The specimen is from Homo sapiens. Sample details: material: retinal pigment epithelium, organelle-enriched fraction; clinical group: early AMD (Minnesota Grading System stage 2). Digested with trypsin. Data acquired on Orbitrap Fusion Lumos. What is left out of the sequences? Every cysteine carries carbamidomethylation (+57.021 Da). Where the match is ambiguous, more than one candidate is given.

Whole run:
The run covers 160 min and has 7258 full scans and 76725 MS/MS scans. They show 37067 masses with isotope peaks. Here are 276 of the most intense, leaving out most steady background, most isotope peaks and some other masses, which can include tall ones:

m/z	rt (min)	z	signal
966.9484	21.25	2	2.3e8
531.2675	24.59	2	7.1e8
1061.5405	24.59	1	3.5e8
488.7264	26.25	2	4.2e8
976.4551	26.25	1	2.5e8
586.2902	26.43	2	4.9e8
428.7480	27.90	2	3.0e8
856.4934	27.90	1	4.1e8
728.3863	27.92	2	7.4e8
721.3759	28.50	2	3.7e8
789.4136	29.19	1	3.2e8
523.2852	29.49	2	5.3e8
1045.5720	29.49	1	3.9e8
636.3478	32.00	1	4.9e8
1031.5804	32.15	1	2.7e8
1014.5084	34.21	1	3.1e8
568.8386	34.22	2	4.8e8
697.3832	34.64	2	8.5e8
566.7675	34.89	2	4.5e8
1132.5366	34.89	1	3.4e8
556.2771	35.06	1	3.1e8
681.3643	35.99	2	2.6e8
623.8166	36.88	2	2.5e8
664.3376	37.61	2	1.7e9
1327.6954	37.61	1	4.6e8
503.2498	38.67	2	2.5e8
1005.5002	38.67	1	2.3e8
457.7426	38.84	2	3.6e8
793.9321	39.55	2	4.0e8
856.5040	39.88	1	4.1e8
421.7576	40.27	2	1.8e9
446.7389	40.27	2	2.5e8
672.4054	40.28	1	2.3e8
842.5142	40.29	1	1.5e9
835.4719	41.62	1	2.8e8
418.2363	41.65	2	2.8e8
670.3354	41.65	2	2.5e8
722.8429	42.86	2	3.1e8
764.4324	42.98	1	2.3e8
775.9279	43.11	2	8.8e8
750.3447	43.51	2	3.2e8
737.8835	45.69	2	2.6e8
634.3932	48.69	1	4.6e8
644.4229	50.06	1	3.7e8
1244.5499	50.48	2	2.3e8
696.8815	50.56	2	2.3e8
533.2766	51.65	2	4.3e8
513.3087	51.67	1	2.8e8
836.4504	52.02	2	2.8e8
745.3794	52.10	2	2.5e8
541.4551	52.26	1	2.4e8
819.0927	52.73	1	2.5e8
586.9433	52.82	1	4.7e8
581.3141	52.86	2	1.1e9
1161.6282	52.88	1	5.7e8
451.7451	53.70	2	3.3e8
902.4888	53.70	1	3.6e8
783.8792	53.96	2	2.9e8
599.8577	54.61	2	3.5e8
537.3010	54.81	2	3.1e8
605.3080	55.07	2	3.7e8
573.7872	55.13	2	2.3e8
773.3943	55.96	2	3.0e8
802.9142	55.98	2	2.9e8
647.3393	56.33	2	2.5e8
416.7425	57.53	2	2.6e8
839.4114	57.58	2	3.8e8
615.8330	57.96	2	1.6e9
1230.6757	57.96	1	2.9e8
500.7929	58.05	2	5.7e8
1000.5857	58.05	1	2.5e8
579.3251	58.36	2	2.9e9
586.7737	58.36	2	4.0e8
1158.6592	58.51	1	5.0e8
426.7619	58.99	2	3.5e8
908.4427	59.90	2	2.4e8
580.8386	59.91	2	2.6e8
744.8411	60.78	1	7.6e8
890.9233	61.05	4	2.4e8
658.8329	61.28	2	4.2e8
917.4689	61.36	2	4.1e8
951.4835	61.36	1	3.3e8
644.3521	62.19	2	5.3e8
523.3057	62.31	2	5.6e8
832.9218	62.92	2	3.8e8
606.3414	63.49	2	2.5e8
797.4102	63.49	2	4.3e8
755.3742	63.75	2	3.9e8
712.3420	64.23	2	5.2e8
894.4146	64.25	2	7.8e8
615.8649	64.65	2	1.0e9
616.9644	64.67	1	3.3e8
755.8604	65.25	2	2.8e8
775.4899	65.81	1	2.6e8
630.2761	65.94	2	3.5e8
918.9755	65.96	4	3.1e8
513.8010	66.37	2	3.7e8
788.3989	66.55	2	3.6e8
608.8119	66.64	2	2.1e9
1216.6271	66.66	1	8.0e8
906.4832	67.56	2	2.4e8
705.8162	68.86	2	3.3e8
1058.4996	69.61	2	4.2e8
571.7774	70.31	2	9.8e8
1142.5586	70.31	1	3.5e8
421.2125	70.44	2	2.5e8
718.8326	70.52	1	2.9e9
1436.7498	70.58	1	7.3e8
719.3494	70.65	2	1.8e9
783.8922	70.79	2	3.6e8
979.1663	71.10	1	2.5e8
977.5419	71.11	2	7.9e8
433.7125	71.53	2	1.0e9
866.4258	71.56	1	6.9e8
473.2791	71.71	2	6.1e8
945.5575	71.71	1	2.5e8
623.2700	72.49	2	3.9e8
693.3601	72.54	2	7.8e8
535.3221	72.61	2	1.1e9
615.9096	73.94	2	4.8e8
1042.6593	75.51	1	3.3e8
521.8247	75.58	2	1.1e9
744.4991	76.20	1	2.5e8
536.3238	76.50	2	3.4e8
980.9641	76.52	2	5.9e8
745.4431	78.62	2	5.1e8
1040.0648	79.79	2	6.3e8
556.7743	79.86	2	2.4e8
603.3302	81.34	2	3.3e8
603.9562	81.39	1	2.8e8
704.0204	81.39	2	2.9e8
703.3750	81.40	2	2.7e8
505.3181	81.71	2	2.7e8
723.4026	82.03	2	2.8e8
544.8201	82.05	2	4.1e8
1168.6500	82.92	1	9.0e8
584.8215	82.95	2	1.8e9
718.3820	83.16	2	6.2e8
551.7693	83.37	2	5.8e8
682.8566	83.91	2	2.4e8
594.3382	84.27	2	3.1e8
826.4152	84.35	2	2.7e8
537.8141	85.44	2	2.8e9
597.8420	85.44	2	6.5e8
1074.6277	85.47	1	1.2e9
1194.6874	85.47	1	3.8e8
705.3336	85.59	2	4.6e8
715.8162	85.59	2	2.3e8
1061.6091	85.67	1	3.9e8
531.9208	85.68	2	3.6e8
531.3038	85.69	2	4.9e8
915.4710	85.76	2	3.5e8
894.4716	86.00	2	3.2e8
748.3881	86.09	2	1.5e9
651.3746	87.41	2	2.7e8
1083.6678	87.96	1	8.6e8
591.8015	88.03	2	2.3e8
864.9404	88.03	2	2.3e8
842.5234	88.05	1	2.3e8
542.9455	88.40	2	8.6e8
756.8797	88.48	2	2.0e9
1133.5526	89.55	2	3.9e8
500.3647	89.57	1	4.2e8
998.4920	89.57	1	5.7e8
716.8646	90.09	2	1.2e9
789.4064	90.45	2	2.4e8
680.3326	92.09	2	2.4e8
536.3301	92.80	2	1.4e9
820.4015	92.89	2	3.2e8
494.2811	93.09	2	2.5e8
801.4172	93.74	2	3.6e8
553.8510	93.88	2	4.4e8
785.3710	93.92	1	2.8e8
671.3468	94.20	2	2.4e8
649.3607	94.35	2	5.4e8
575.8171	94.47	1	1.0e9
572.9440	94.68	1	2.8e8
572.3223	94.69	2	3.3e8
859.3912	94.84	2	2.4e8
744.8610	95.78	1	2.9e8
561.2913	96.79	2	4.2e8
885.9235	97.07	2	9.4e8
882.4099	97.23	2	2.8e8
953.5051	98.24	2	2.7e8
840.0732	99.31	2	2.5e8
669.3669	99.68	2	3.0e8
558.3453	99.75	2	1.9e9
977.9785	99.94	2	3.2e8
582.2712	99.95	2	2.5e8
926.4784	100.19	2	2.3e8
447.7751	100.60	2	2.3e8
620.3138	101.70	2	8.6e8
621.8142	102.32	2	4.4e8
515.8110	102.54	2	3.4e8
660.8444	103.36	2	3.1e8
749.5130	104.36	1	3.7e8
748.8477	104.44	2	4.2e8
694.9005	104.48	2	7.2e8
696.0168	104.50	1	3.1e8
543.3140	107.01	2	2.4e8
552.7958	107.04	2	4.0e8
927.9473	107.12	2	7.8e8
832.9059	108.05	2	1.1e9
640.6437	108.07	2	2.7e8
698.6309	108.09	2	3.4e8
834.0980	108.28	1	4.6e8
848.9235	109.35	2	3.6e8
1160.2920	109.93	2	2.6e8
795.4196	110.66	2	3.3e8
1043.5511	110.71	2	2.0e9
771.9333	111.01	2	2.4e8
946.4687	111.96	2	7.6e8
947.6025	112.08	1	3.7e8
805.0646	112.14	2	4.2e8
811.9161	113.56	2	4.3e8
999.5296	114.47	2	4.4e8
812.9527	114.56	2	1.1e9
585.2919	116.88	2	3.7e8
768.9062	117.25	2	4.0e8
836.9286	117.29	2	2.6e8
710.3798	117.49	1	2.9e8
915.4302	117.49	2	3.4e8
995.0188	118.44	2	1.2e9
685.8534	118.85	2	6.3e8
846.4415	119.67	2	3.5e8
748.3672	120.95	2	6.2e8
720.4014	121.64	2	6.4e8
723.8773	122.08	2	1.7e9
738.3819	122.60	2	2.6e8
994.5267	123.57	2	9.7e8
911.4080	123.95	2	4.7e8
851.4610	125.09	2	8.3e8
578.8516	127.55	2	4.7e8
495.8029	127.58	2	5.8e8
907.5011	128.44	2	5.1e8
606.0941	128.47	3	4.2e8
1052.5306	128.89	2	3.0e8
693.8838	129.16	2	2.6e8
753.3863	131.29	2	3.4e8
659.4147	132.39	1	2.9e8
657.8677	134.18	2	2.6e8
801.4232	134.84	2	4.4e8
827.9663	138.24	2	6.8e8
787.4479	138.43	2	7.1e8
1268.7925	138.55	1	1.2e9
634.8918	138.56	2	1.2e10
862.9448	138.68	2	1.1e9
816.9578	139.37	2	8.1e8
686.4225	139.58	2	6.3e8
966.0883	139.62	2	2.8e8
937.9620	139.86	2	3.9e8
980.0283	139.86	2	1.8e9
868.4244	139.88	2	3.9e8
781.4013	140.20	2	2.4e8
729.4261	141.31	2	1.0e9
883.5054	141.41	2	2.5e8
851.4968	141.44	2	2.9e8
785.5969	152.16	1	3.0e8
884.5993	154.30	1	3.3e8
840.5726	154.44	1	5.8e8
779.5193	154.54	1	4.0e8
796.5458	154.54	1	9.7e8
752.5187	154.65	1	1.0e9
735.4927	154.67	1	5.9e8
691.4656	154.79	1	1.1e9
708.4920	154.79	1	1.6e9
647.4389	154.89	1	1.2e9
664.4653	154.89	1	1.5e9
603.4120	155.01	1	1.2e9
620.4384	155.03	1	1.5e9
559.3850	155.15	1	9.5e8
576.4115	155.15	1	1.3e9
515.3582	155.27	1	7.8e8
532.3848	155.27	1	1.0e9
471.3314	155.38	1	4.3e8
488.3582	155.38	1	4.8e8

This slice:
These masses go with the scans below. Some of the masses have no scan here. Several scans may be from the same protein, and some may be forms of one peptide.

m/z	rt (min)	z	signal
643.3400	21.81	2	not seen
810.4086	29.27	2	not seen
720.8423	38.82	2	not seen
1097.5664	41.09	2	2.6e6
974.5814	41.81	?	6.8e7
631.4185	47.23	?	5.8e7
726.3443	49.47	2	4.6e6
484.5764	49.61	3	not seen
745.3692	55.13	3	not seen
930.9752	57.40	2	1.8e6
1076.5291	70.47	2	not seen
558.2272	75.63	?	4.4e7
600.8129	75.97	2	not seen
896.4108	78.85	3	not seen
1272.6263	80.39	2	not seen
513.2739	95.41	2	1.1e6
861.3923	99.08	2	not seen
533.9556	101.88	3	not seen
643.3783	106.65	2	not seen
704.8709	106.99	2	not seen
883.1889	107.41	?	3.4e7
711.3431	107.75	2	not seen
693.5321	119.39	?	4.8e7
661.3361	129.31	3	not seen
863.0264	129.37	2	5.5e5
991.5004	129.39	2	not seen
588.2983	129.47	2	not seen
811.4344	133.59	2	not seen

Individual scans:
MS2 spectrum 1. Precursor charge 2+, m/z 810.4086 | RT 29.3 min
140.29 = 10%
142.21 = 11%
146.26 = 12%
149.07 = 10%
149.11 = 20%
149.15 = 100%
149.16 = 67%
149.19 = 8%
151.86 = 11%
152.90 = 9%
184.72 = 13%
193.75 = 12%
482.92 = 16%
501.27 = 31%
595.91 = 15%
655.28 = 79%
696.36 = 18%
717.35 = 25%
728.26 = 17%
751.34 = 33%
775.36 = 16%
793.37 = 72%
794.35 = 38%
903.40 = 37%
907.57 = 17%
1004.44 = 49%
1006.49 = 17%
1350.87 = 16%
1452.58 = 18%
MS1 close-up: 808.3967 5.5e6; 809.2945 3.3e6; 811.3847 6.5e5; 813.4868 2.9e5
Assignments: nothing assigned
Assignment: not identified

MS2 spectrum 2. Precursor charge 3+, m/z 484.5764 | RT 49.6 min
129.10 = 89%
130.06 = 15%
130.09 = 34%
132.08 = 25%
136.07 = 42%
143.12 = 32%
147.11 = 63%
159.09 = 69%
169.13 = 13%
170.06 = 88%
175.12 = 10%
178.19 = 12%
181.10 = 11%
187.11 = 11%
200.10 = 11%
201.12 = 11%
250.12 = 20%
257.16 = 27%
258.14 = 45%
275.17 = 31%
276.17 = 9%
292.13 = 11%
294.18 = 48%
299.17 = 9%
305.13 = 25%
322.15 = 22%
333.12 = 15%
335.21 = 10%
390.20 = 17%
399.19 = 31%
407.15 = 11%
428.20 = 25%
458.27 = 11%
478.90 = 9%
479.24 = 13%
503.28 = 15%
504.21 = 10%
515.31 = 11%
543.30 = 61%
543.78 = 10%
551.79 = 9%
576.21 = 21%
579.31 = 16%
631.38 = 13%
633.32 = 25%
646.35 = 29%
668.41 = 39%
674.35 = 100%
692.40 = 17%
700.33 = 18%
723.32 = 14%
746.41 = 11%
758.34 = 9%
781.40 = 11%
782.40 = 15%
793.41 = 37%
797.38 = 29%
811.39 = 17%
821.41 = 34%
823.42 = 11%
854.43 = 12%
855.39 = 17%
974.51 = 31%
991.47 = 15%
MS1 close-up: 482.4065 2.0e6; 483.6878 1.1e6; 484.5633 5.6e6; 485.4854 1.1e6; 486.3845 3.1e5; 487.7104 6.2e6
Assignments: 147.11 y1; 275.17 y2; 390.20 y3; 503.28 y4; 631.38 y5; 746.41 y6; 974.51 y8; 551.79 y9++; 633.32 y10++; 129.10 y1-H2O; 130.09 y1-NH3; 257.16 y2-H2O; 258.14 y2-NH3; 479.24 y8-NH3++; 576.21 b4-NH3; 322.15 a2; 478.90 parent-NH3+++; 407.15 internal YQD; 136.07 imm Y; 159.09 imm W
Assignment: WYQDLDKIDQK, probability 99%
Source protein: Prenylcysteine oxidase 1-like (PCYOX1L, Q8NBM8)

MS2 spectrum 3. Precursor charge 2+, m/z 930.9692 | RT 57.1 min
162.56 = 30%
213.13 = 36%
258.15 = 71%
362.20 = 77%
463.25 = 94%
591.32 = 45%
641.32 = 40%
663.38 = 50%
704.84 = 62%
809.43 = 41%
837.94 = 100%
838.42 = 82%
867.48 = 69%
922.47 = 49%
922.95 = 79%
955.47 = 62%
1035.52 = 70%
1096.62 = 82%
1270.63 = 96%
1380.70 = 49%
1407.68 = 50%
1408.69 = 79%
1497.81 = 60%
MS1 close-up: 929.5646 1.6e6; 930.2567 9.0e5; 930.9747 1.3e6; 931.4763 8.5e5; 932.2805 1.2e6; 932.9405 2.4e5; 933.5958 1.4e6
Assignments: 362.20 y3; 463.25 y4; 663.38 y6; 955.47 y8; 1270.63 y11; 1407.68 y12; 837.94 y15++; 591.32 b6; 1035.52 b10; 258.15 y2-NH3; 641.32 b12-H2O++; 1380.70 b13-H2O; 922.47 parent-NH3++; 1408.69 y12 M+1
Assignment: SVGPLHSDLEYTVTSQK, probability 99%
Source protein: BOS complex subunit NOMO2 (NOMO2, Q5JPE7) (or a close relative)

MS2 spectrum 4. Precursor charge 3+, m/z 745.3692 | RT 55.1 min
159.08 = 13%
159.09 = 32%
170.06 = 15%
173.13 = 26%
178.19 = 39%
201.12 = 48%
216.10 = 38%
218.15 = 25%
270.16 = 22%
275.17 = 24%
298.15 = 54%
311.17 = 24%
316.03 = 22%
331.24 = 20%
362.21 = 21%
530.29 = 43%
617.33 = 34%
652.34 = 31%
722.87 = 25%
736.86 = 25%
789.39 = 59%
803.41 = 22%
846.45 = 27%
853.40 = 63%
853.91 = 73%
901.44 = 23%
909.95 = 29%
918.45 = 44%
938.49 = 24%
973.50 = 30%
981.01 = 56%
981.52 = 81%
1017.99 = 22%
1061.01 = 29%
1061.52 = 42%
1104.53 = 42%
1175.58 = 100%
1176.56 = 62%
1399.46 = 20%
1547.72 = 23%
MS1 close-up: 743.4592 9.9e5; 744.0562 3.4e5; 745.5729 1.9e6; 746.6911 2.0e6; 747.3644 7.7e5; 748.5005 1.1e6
Assignments: 275.17 y3; 362.21 y4; 530.29 y6; 617.33 y7; 803.41 y9; 918.45 y10; 1104.53 y11; 1547.72 y15; 853.40 y17++; 909.95 y18++; 1061.01 y21++; 201.12 b2; 901.44 b17++; 736.86 y14-H2O++; 173.13 a2; 216.10 internal SAG; 159.09 imm W; 853.91 y17++ M+1; 1061.52 y21++ M+1
Assignment: LSSQISAGEEKWN(+0.98)SVSPASAGK, probability 98%
Source protein: Protein LYRIC (MTDH, Q86UE4)

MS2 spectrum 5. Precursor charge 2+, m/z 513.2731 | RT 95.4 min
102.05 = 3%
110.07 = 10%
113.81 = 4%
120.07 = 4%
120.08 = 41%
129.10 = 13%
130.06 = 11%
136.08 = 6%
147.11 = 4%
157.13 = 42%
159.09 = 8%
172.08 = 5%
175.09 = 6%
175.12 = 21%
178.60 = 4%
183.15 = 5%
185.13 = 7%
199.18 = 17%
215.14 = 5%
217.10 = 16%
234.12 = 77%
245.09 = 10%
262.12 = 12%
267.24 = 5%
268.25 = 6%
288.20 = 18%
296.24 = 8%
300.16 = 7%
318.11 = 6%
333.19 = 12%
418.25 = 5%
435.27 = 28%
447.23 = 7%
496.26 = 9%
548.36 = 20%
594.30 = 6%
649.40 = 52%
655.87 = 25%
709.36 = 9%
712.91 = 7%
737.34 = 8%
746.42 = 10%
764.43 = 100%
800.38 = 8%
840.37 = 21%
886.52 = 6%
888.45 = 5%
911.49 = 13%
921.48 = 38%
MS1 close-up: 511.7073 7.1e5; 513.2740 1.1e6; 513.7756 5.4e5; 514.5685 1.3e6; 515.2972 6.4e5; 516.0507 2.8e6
Assignments: 175.12 y1; 288.20 y2; 435.27 y3; 548.36 y4; 649.40 y5; 764.43 y6; 911.49 y7; 262.12 b2; 418.25 y3-NH3; 746.42 y6-H2O; 245.09 b2-NH3; 234.12 a2; 215.14 internal TI; 120.08 imm F
Assignment: NFDTIFLR, probability 99%
Source protein: AFG1-like ATPase (AFG1L, Q8WV93)

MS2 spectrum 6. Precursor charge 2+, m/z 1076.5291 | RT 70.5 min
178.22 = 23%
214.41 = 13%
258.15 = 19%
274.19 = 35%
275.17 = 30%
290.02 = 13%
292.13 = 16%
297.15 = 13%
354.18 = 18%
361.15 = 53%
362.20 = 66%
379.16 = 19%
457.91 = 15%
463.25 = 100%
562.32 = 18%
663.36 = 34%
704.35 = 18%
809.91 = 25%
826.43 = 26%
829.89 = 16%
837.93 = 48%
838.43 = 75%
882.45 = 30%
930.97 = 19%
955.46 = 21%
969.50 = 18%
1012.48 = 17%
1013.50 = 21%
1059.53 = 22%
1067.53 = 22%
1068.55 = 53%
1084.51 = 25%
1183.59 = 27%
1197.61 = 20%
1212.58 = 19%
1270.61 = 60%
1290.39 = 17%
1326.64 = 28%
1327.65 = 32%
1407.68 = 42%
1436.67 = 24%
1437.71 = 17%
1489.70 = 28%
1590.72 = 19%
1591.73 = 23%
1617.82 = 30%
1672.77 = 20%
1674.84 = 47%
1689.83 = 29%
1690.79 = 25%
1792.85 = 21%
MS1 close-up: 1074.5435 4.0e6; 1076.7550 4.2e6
Against scan 3, this peptide measures about 291.12 Da heavier. The peaks in common include scan 3's y3, y4, y8, y11, y12 and y15++. Shifted by that mass: scan 3's b6 to 882.45 (b9 here), b10 to 1326.64 (b13 here).
Assignments: 275.17 y2; 362.20 y3; 463.25 y4; 562.32 y5; 663.36 y6; 826.43 y7; 955.46 y8; 1068.55 y9; 1183.59 y10; 1270.61 y11; 1407.68 y12; 704.35 y12++; 1617.82 y14; 1674.84 y15; 837.93 y15++; 930.97 y17++; 1012.48 y18++; 292.13 b3; 379.16 b4; 882.45 b9; 969.50 b10; 1084.51 b11; 1197.61 b12; 1326.64 b13; 1489.70 b14; 1590.72 b15; 1689.83 b16; 258.15 y2-NH3; 361.15 b4-H2O; 1067.53 parent-H2O++; 838.43 y15++ M+1; 1327.65 b13 M+1; 1591.73 b15 M+1
Assignment: GAYSVGPLHSDLEYTVTSQK, probability 99%
Source protein: BOS complex subunit NOMO2 (NOMO2, Q5JPE7) (or a close relative)

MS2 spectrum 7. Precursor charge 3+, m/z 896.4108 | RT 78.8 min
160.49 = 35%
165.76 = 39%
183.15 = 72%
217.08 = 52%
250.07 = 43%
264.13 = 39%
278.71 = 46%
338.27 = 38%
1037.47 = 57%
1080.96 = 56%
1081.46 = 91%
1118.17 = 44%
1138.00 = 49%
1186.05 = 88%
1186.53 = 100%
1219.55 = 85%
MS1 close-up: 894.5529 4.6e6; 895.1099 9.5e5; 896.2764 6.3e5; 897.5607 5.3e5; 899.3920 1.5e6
Assignments: 1037.47 y17++; 1080.96 y18++; 1186.05 y20++; 217.08 b2; 1081.46 y18++ M+1
Assignment: TDVPLSSAEEAECHWADTELNRR picked at isotope +1, probability 60%
Source protein: Protein O-linked-mannose beta-1,2-N-acetylglucosaminyltransferase 1 (POMGNT1, Q8WZA1), if the peptide is right

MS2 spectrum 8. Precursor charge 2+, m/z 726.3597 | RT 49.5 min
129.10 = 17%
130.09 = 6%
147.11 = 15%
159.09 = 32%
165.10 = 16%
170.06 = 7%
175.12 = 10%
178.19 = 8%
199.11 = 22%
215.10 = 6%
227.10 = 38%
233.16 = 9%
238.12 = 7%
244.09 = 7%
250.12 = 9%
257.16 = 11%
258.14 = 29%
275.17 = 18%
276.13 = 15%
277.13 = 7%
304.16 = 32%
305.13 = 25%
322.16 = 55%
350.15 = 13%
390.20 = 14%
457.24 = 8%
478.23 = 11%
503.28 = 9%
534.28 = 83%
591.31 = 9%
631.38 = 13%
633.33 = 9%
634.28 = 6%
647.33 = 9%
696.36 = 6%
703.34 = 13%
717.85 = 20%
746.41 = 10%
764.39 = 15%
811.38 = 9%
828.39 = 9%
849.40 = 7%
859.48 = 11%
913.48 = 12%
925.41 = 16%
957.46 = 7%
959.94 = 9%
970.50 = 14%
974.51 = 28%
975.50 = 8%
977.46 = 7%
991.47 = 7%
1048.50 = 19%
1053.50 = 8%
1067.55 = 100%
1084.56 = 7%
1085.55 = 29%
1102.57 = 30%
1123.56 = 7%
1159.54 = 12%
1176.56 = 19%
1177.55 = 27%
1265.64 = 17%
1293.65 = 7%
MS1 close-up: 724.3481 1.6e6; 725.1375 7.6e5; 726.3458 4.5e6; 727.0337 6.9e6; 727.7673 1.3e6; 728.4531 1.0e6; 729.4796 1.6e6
Same neutral mass as scan 2, in a different charge state and at about the same time. Recurring here: that scan's y1, y2, y3, y4, y5, y6, y8 and y10++.
Assignments: 147.11 y1; 275.17 y2; 390.20 y3; 503.28 y4; 631.38 y5; 746.41 y6; 859.48 y7; 974.51 y8; 1102.57 y9; 1265.64 y10; 633.33 y10++; 350.15 b2; 1177.55 b9; 129.10 y1-H2O; 130.09 y1-NH3; 257.16 y2-H2O; 258.14 y2-NH3; 1084.56 y9-H2O; 1085.55 y9-NH3; 1159.54 b9-H2O; 322.16 a2; 717.85 parent-NH3++; 159.09 imm W
Assignment: WYQDLDKIDQK, probability 99%
Source protein: Prenylcysteine oxidase 1-like (PCYOX1L, Q8NBM8)

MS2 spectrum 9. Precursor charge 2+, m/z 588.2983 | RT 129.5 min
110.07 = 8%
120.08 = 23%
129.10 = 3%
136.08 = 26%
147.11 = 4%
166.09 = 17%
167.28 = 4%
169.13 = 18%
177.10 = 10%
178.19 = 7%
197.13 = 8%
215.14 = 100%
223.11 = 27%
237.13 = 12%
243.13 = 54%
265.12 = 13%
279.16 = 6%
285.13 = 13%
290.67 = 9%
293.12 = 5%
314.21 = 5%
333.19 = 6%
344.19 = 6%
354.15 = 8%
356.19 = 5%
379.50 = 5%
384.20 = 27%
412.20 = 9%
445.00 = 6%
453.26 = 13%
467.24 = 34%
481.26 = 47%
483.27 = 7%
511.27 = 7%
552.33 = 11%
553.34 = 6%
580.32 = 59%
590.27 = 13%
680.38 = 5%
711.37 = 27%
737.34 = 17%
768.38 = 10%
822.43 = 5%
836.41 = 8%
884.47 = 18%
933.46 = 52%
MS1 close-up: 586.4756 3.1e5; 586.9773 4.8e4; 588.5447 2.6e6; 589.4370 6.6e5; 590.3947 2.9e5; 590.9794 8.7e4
Assignments: 166.09 y1; 223.11 y2; 354.15 y3; 590.27 y5; 737.34 y6; 836.41 y7; 933.46 y8; 467.24 y8++; 243.13 b2; 215.14 a2; 169.13 internal PV-CO; 197.13 internal PV; 237.13 internal HV; 285.13 internal FH; 344.19 internal PVF; 384.20 internal VFH; 481.26 internal PVFH; 483.27 internal VFHV; 580.32 internal PVFHV; 711.37 internal PVFHVM; 110.07 imm H; 120.08 imm F
Assignment: IEPVFHVMGF, probability 99%
Source protein: BOS complex subunit NOMO2 (NOMO2, Q5JPE7) (or a close relative)

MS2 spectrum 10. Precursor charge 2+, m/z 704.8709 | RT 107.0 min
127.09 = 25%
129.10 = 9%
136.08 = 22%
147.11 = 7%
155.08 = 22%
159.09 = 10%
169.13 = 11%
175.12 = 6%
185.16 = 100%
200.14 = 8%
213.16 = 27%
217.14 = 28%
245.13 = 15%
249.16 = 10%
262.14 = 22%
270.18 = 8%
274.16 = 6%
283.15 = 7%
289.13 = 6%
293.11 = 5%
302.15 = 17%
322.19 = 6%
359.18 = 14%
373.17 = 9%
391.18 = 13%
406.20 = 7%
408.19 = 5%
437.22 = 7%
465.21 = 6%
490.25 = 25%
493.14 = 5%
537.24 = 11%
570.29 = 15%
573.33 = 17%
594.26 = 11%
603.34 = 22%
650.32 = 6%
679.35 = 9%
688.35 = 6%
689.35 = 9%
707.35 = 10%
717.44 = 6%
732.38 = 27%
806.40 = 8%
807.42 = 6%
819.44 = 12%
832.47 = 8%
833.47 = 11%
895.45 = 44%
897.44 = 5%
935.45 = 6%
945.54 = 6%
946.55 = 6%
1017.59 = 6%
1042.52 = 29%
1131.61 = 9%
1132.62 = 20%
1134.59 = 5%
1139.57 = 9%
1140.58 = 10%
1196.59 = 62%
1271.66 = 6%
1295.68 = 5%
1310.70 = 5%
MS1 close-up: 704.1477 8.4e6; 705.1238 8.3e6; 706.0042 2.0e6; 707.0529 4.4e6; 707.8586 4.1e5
Assignments: 147.11 y1; 262.14 y2; 391.18 y3; 490.25 y4; 603.34 y5; 732.38 y6; 895.45 y7; 1042.52 y8; 1139.57 y9; 570.29 y9++; 1196.59 y10; 213.16 b2; 270.18 b3; 129.10 y1-H2O; 373.17 y3-H2O; 185.16 a2; 127.09 internal GP-CO; 155.08 internal GP; 217.14 internal PF-CO; 245.13 internal PF; 293.11 internal YE; 302.15 internal GPF; 406.20 internal YEI; 408.19 internal PFY; 465.21 internal GPFY; 537.24 internal PFYE; 650.32 internal PFYEI; 136.08 imm Y; 1140.58 y9 M+1
Assignment: VIGPFYEIVEDK, probability 99%
Source protein: Acyl-CoA-binding domain-containing protein 5 (ACBD5, Q5T8D3)

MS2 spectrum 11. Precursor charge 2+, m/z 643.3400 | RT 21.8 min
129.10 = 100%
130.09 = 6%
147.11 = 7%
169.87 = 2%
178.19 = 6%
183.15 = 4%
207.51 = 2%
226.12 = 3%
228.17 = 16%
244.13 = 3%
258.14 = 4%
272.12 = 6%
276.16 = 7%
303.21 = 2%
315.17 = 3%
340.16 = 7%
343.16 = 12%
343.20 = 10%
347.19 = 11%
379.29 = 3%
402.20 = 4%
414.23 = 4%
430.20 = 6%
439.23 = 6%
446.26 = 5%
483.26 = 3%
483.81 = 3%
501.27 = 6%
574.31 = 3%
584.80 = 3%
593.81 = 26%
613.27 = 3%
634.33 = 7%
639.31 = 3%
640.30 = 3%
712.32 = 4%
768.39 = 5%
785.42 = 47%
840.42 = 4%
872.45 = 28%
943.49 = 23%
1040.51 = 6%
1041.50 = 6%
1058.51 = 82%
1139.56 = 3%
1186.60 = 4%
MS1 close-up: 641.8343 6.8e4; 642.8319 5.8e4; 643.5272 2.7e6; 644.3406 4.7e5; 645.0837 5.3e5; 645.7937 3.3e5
Assignments: 147.11 y1; 276.16 y2; 347.19 y3; 446.26 y4; 574.31 y5; 785.42 y7; 872.45 y8; 943.49 y9; 1058.51 y10; 1186.60 y11; 593.81 y11++; 228.17 b2; 343.20 b3; 414.23 b4; 501.27 b5; 840.42 b8; 1139.56 b11; 129.10 y1-H2O; 130.09 y1-NH3; 258.14 y2-H2O; 768.39 y7-NH3; 1040.51 y10-H2O; 1041.50 y10-NH3; 584.80 y11-H2O++; 483.26 b5-H2O; 634.33 parent-H2O++; 244.13 internal KD; 315.17 internal KDA; 340.16 internal PNQ; 439.23 internal PNQV; 639.31 internal PNQVAE
Assignment: VKDASPNQVAEK, probability 99%
Source protein: ER membrane protein complex subunit 8 (EMC8, O43402)

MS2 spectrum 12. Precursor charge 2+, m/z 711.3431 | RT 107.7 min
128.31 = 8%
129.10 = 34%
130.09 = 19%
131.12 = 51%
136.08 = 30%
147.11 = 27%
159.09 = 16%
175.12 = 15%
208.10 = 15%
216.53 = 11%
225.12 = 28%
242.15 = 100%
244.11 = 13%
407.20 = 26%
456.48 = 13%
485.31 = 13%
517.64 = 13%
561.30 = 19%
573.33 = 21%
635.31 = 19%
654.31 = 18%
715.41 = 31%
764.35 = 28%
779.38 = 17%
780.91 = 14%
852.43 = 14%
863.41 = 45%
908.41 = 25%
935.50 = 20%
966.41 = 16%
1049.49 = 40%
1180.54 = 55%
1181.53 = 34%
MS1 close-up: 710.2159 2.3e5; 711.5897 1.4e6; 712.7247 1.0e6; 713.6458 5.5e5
Assignments: 147.11 y1; 407.20 y3; 635.31 y5; 764.35 y6; 863.41 y7; 1049.49 y8; 1180.54 y9; 242.15 b2; 129.10 y1-H2O; 130.09 y1-NH3; 225.12 b2-NH3; 159.09 imm W
Assignment: LQMWVEEVMEK, probability 99%
Source protein: Prenylcysteine oxidase 1-like (PCYOX1L, Q8NBM8)

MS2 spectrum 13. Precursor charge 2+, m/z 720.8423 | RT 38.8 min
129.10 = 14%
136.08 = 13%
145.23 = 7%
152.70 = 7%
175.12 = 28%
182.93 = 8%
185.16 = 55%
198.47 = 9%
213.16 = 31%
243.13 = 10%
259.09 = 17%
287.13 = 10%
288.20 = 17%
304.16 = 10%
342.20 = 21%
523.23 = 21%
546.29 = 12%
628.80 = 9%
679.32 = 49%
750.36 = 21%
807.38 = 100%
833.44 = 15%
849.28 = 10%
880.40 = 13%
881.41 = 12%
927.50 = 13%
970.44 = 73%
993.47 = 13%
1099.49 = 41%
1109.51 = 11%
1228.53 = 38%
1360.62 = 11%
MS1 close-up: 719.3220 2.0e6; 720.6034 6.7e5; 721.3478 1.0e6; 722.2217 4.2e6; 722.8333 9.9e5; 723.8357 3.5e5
Assignments: 175.12 y1; 523.23 y4; 679.32 y6; 750.36 y7; 807.38 y8; 970.44 y9; 1099.49 y10; 1228.53 y11; 213.16 b2; 342.20 b3; 185.16 a2; 243.13 internal LE; 259.09 internal EE; 136.08 imm Y
Assignment: VLEEYGAGVCSTR, probability 99%
Source protein: Serine palmitoyltransferase 2 (SPTLC2, O15270)

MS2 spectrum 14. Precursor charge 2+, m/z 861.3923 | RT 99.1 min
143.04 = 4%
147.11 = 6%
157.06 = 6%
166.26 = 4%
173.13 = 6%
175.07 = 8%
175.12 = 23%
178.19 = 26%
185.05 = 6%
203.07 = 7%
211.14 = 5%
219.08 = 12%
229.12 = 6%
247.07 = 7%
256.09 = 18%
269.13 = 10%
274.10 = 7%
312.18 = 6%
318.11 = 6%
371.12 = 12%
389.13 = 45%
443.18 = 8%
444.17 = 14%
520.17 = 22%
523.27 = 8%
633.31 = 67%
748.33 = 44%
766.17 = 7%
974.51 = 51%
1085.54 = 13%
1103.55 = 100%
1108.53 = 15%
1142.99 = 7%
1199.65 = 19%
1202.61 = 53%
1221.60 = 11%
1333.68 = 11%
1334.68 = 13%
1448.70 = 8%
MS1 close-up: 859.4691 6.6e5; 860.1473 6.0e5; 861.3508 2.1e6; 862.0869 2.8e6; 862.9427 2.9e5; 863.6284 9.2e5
Assignments: 175.12 y1; 312.18 y2; 633.31 y5; 748.33 y6; 974.51 y8; 1103.55 y9; 1202.61 y10; 1333.68 y11; 1448.70 y12; 203.07 b2; 274.10 b3; 389.13 b4; 520.17 b5; 1085.54 y9-H2O; 185.05 b2-H2O; 256.09 b3-H2O; 371.12 b4-H2O; 175.07 a2; 219.08 internal DM-CO; 229.12 internal VE; 247.07 internal DM; 318.11 internal ADM; 1334.68 y11 M+1
Assignment: DSADMVELLDGYTHR, probability 99%
Source protein: Kremen protein 1 (KREMEN1, Q96MU8)

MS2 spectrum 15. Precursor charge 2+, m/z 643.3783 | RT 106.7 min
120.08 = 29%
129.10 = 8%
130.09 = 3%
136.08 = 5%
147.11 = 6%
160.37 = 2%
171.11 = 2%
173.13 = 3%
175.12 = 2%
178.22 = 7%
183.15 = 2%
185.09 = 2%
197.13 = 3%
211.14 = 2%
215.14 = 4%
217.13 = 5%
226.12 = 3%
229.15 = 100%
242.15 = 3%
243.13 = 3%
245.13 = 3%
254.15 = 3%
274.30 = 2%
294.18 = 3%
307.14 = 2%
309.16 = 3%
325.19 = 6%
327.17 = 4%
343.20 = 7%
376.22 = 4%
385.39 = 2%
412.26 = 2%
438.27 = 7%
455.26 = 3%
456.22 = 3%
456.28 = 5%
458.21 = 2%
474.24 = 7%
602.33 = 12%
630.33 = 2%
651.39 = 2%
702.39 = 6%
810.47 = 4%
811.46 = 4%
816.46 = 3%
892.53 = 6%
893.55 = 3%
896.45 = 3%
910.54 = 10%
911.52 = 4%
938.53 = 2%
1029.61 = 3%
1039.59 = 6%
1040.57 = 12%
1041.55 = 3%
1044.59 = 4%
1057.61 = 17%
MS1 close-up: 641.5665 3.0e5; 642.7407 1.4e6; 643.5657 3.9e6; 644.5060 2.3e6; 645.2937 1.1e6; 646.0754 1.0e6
Assignments: 229.15 y2; 376.22 y3; 702.39 y6; 242.15 b3; 343.20 b4; 456.28 b5; 910.54 b9; 1057.61 b10; 211.14 y2-H2O; 325.19 b4-H2O; 438.27 b5-H2O; 892.53 b9-H2O; 1039.59 b10-H2O; 1040.57 b10-NH3; 1029.61 a10; 171.11 internal GL; 197.13 internal LT-H2O; 215.14 internal LT; 217.13 internal FP-CO; 226.12 internal PQ; 245.13 internal FP; 309.16 internal PQT-H2O; 327.17 internal PQT; 455.26 internal KPQT; 474.24 internal PQTF; 120.08 imm F
Assignment: AGLTLKPQTFPL, probability 99%
Source protein: BOS complex subunit NOMO2 (NOMO2, Q5JPE7) (or a close relative)

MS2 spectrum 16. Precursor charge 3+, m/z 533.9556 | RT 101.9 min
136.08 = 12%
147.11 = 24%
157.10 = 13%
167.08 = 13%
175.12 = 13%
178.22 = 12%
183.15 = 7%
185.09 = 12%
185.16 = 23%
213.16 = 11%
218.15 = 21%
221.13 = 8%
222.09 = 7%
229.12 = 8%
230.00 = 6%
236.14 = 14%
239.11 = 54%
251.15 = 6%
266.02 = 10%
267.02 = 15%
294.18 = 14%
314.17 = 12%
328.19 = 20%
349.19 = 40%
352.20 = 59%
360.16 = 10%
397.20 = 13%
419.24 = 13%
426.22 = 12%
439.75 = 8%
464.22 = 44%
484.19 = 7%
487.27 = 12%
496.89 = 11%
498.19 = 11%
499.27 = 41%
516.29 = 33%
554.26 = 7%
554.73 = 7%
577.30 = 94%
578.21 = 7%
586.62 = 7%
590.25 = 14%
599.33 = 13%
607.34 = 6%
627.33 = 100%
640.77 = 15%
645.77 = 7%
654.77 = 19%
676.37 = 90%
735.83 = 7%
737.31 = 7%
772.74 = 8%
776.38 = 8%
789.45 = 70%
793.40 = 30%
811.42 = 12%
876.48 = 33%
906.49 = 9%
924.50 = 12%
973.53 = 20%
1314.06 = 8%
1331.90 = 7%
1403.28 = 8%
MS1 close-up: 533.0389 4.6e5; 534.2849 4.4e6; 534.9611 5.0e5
Assignments: 147.11 y1; 218.15 y2; 349.19 y3; 464.22 y4; 577.30 y5; 676.37 y6; 789.45 y7; 876.48 y8; 973.53 y9; 487.27 y9++; 239.11 b2; 352.20 b3; 499.27 b4; 627.33 b5; 314.17 b5++; 924.50 b8; 793.40 b7-H2O; 397.20 b7-H2O++; 906.49 b8-H2O; 599.33 a5; 157.10 internal PS-CO; 167.08 internal PS-H2O; 185.09 internal PS; 185.16 internal LV-CO; 213.16 internal LV; 229.12 internal LD; 251.15 internal HL; 328.19 internal VLD; 360.16 internal LDM
Assignment: THLFQPSLVLDMAK, probability 99%
Source protein: Retinol-binding protein 3 (RBP3, P10745)

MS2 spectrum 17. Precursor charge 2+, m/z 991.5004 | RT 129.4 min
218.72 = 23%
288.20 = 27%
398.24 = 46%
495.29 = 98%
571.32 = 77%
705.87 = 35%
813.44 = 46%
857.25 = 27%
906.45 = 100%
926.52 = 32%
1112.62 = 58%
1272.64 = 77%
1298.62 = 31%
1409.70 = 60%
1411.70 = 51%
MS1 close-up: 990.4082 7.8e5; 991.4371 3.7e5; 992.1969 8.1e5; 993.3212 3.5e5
Assignments: 288.20 y2; 571.32 y5; 813.44 y7; 926.52 y8; 1112.62 y9; 1272.64 y10; 1409.70 y11; 906.45 y15++; 1298.62 b11; 1411.70 b12
Assignment: GLPASFHCWLELPGELR, probability 99%
Source protein: Plexin-B3 (PLXNB3, Q9ULL4)

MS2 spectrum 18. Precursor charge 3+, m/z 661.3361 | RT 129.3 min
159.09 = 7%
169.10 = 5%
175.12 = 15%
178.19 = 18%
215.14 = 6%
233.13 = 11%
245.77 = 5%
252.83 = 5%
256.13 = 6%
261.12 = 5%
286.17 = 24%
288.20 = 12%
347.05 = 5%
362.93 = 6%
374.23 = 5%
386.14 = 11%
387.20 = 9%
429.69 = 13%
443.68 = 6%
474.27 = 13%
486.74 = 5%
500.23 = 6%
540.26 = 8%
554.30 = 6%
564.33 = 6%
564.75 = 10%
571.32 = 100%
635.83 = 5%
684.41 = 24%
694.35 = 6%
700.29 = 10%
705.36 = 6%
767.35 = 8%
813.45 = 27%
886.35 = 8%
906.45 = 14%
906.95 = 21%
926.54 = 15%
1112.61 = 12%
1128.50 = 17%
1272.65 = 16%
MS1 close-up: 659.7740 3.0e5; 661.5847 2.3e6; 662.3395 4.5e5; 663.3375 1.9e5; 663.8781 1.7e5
The same neutral mass as scan 17, at another charge and at about the same time. Shared peaks include that scan's y2, y5, y7, y8, y9, y10 and y15++.
Assignments: 175.12 y1; 288.20 y2; 474.27 y4; 571.32 y5; 286.17 y5++; 684.41 y6; 813.45 y7; 926.54 y8; 1112.61 y9; 1272.65 y10; 705.36 y11++; 906.45 y15++; 554.30 y5-NH3; 169.10 internal PA; 540.26 internal PASFH; 700.29 internal PASFHC; 159.09 imm W; 906.95 y15++ M+1
Assignment: GLPASFHCWLELPGELR, probability 99%
Source protein: Plexin-B3 (PLXNB3, Q9ULL4)

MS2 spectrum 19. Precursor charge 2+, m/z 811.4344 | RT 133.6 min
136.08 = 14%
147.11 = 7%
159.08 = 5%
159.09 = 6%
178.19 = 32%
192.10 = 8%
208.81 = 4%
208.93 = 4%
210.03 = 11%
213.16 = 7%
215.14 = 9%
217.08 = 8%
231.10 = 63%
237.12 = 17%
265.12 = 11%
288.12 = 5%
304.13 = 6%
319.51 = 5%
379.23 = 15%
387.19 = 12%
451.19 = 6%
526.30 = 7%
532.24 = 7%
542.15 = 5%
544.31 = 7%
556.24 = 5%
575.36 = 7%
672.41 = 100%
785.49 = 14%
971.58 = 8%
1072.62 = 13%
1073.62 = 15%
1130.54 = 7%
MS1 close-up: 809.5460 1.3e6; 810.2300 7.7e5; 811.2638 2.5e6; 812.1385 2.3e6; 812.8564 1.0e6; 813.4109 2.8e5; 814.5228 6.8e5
Assignments: 147.11 y1; 575.36 y5; 672.41 y6; 785.49 y7; 971.58 y8; 1072.62 y9; 265.12 b2; 451.19 b4; 304.13 b3-H2O; 532.24 b5-H2O; 237.12 a2; 159.08 internal TG; 288.12 internal TGE; 379.23 internal IPPA; 387.19 internal TGEV; 526.30 internal PPAIF; 136.08 imm Y; 159.09 imm W; 1073.62 y9 M+1
Assignment: YTGEVTWIPPAIFK, probability 99%
Source protein: Neuronal acetylcholine receptor subunit alpha-3 (CHRNA3, P32297)

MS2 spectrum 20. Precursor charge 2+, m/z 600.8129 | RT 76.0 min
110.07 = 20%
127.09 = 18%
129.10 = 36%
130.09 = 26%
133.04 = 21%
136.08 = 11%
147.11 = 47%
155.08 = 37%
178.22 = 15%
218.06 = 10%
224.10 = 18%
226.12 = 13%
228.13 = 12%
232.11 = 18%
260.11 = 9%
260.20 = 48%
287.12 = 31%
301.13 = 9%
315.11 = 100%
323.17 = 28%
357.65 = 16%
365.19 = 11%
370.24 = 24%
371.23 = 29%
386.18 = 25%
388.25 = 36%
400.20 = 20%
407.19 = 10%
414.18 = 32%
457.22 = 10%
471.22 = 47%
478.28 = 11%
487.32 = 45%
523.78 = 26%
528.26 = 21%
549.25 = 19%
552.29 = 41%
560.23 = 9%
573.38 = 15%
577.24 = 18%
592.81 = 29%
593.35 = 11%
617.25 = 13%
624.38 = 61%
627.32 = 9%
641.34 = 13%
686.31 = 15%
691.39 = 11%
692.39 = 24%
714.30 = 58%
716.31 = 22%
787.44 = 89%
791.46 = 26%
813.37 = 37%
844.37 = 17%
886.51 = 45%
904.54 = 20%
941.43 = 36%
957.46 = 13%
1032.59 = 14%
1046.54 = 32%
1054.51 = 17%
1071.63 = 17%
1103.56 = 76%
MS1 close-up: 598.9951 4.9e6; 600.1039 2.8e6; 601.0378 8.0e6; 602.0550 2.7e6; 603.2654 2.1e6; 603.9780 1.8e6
Assignments: 147.11 y1; 260.20 y2; 388.25 y3; 487.32 y4; 624.38 y5; 787.44 y6; 886.51 y7; 1046.54 y8; 523.78 y8++; 1103.56 y9; 552.29 y9++; 155.08 b2; 315.11 b3; 414.18 b4; 577.24 b5; 714.30 b6; 357.65 b6++; 813.37 b7; 407.19 b7++; 941.43 b8; 471.22 b8++; 1054.51 b9; 129.10 y1-H2O; 130.09 y1-NH3; 370.24 y3-H2O; 371.23 y3-NH3; 127.09 a2; 287.12 a3; 386.18 a4; 549.25 a5; 686.31 a6; 218.06 internal GC; 228.13 internal VQ; 232.11 internal CV-CO; 260.11 internal CV; 301.13 internal YH; 365.19 internal HVQ; 400.20 internal VYH; 478.28 internal HVQL; 528.26 internal YHVQ; 560.23 internal CVYH; 110.07 imm H; 133.04 imm C(cam); 136.08 imm Y
Assignment: PGCVYHVQLK, probability 99%
Source protein: BOS complex subunit NOMO2 (NOMO2, Q5JPE7) (or a close relative)

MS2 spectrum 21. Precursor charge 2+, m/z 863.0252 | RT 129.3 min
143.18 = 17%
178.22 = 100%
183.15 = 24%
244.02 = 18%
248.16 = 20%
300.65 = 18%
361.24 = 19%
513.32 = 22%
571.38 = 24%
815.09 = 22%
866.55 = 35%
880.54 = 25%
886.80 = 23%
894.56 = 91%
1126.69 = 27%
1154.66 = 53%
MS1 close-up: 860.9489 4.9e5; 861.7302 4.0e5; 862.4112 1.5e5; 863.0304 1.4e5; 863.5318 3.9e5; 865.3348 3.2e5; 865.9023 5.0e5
Assignments: 248.16 y2; 361.24 y3; 571.38 y5; 894.56 b8; 1154.66 b10
Assignment: RFPVAPLIPYPLITK, probability 90%
Source protein: RNA-binding protein 25 (RBM25, P49756)

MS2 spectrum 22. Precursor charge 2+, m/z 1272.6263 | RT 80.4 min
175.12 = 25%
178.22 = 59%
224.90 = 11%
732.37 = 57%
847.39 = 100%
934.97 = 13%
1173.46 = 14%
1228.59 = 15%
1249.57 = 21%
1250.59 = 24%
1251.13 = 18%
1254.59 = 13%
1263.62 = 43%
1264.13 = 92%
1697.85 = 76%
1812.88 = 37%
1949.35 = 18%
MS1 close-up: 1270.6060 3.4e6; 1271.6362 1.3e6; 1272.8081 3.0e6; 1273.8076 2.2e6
Assignments: 175.12 y1; 1697.85 y15; 1812.88 y16; 732.37 b6; 847.39 b7; 1249.57 b11; 1263.62 parent-H2O++; 1264.13 parent-NH3++
Assignment: IYSRPDDSVSELWTHAQVVGER, probability 60%
Source protein: Retinol-binding protein 3 (RBP3, P10745), if the peptide is right

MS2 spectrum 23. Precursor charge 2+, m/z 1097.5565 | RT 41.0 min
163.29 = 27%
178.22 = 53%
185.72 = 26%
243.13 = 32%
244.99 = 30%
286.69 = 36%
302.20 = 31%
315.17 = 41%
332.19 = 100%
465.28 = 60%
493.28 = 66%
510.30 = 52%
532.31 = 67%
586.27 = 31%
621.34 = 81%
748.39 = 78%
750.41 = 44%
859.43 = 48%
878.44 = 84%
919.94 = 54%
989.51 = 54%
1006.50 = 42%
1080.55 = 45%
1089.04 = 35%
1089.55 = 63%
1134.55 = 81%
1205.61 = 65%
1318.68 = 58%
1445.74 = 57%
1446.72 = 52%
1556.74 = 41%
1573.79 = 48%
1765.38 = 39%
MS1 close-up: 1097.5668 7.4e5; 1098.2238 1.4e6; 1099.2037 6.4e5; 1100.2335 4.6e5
Assignments: 332.19 y3; 532.31 y5; 748.39 y7; 989.51 y9; 1445.74 y13; 1573.79 y14; 919.94 y16++; 243.13 b2; 493.28 b4; 621.34 b5; 878.44 b7; 1006.50 b8; 1134.55 b9; 1205.61 b10; 1318.68 b11; 1446.72 b12; 315.17 y3-NH3; 859.43 y8-NH3; 1556.74 y14-NH3; 465.28 a4; 1089.04 parent-NH3++
Assignment: LELHQQEQQALQTDTVNAK, probability 99%
Source protein: Transmembrane and coiled-coil domain protein 3 (TMCC3, Q9ULS5)

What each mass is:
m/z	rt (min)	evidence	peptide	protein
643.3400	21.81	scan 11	VKDASPNQVAEK	EMC8
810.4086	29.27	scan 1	unlabelled	-
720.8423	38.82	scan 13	VLEEYGAGVCSTR	SPTLC2
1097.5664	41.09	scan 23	LELHQQEQQALQTDTVNAK	TMCC3
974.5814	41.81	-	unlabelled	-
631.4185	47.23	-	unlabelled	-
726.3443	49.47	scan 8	WYQDLDKIDQK	PCYOX1L
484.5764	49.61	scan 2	WYQDLDKIDQK	PCYOX1L
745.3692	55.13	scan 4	LSSQISAGEEKWN(+0.98)SVSPASAGK	MTDH
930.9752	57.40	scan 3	SVGPLHSDLEYTVTSQK	NOMO2 (or a close relative)
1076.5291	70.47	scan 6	GAYSVGPLHSDLEYTVTSQK	NOMO2 (or a close relative)
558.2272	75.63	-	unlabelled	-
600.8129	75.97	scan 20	PGCVYHVQLK	NOMO2 (or a close relative)
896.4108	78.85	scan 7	TDVPLSSAEEAECHWADTELNRR picked at isotope +1 (uncertain)	POMGNT1, if the peptide is right
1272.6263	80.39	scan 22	IYSRPDDSVSELWTHAQVVGER (uncertain)	RBP3, if the peptide is right
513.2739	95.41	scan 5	NFDTIFLR	AFG1L
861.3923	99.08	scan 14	DSADMVELLDGYTHR	KREMEN1
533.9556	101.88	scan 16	THLFQPSLVLDMAK	RBP3
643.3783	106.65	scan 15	AGLTLKPQTFPL	NOMO2 (or a close relative)
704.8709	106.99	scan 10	VIGPFYEIVEDK	ACBD5
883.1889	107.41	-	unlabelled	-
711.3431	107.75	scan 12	LQMWVEEVMEK	PCYOX1L
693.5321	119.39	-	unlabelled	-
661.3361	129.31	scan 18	GLPASFHCWLELPGELR	PLXNB3
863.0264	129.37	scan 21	RFPVAPLIPYPLITK	RBM25
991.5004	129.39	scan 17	GLPASFHCWLELPGELR	PLXNB3
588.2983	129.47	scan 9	IEPVFHVMGF	NOMO2 (or a close relative)
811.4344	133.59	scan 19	YTGEVTWIPPAIFK	CHRNA3

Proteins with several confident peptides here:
- Scans 2, 8 and 12: 2 peptides of Prenylcysteine oxidase 1-like (PCYOX1L, Q8NBM8). These scans cover residues 144-154 and 474-484 of its 494 residues.
- Scans 3, 6, 9, 15 and 20: 5 peptides of BOS complex subunit NOMO2 (NOMO2, Q5JPE7). These scans cover residues 320-329, 475-486, 836-855 and 1010-1019 of its 1267 residues. Each could also come from a close relative.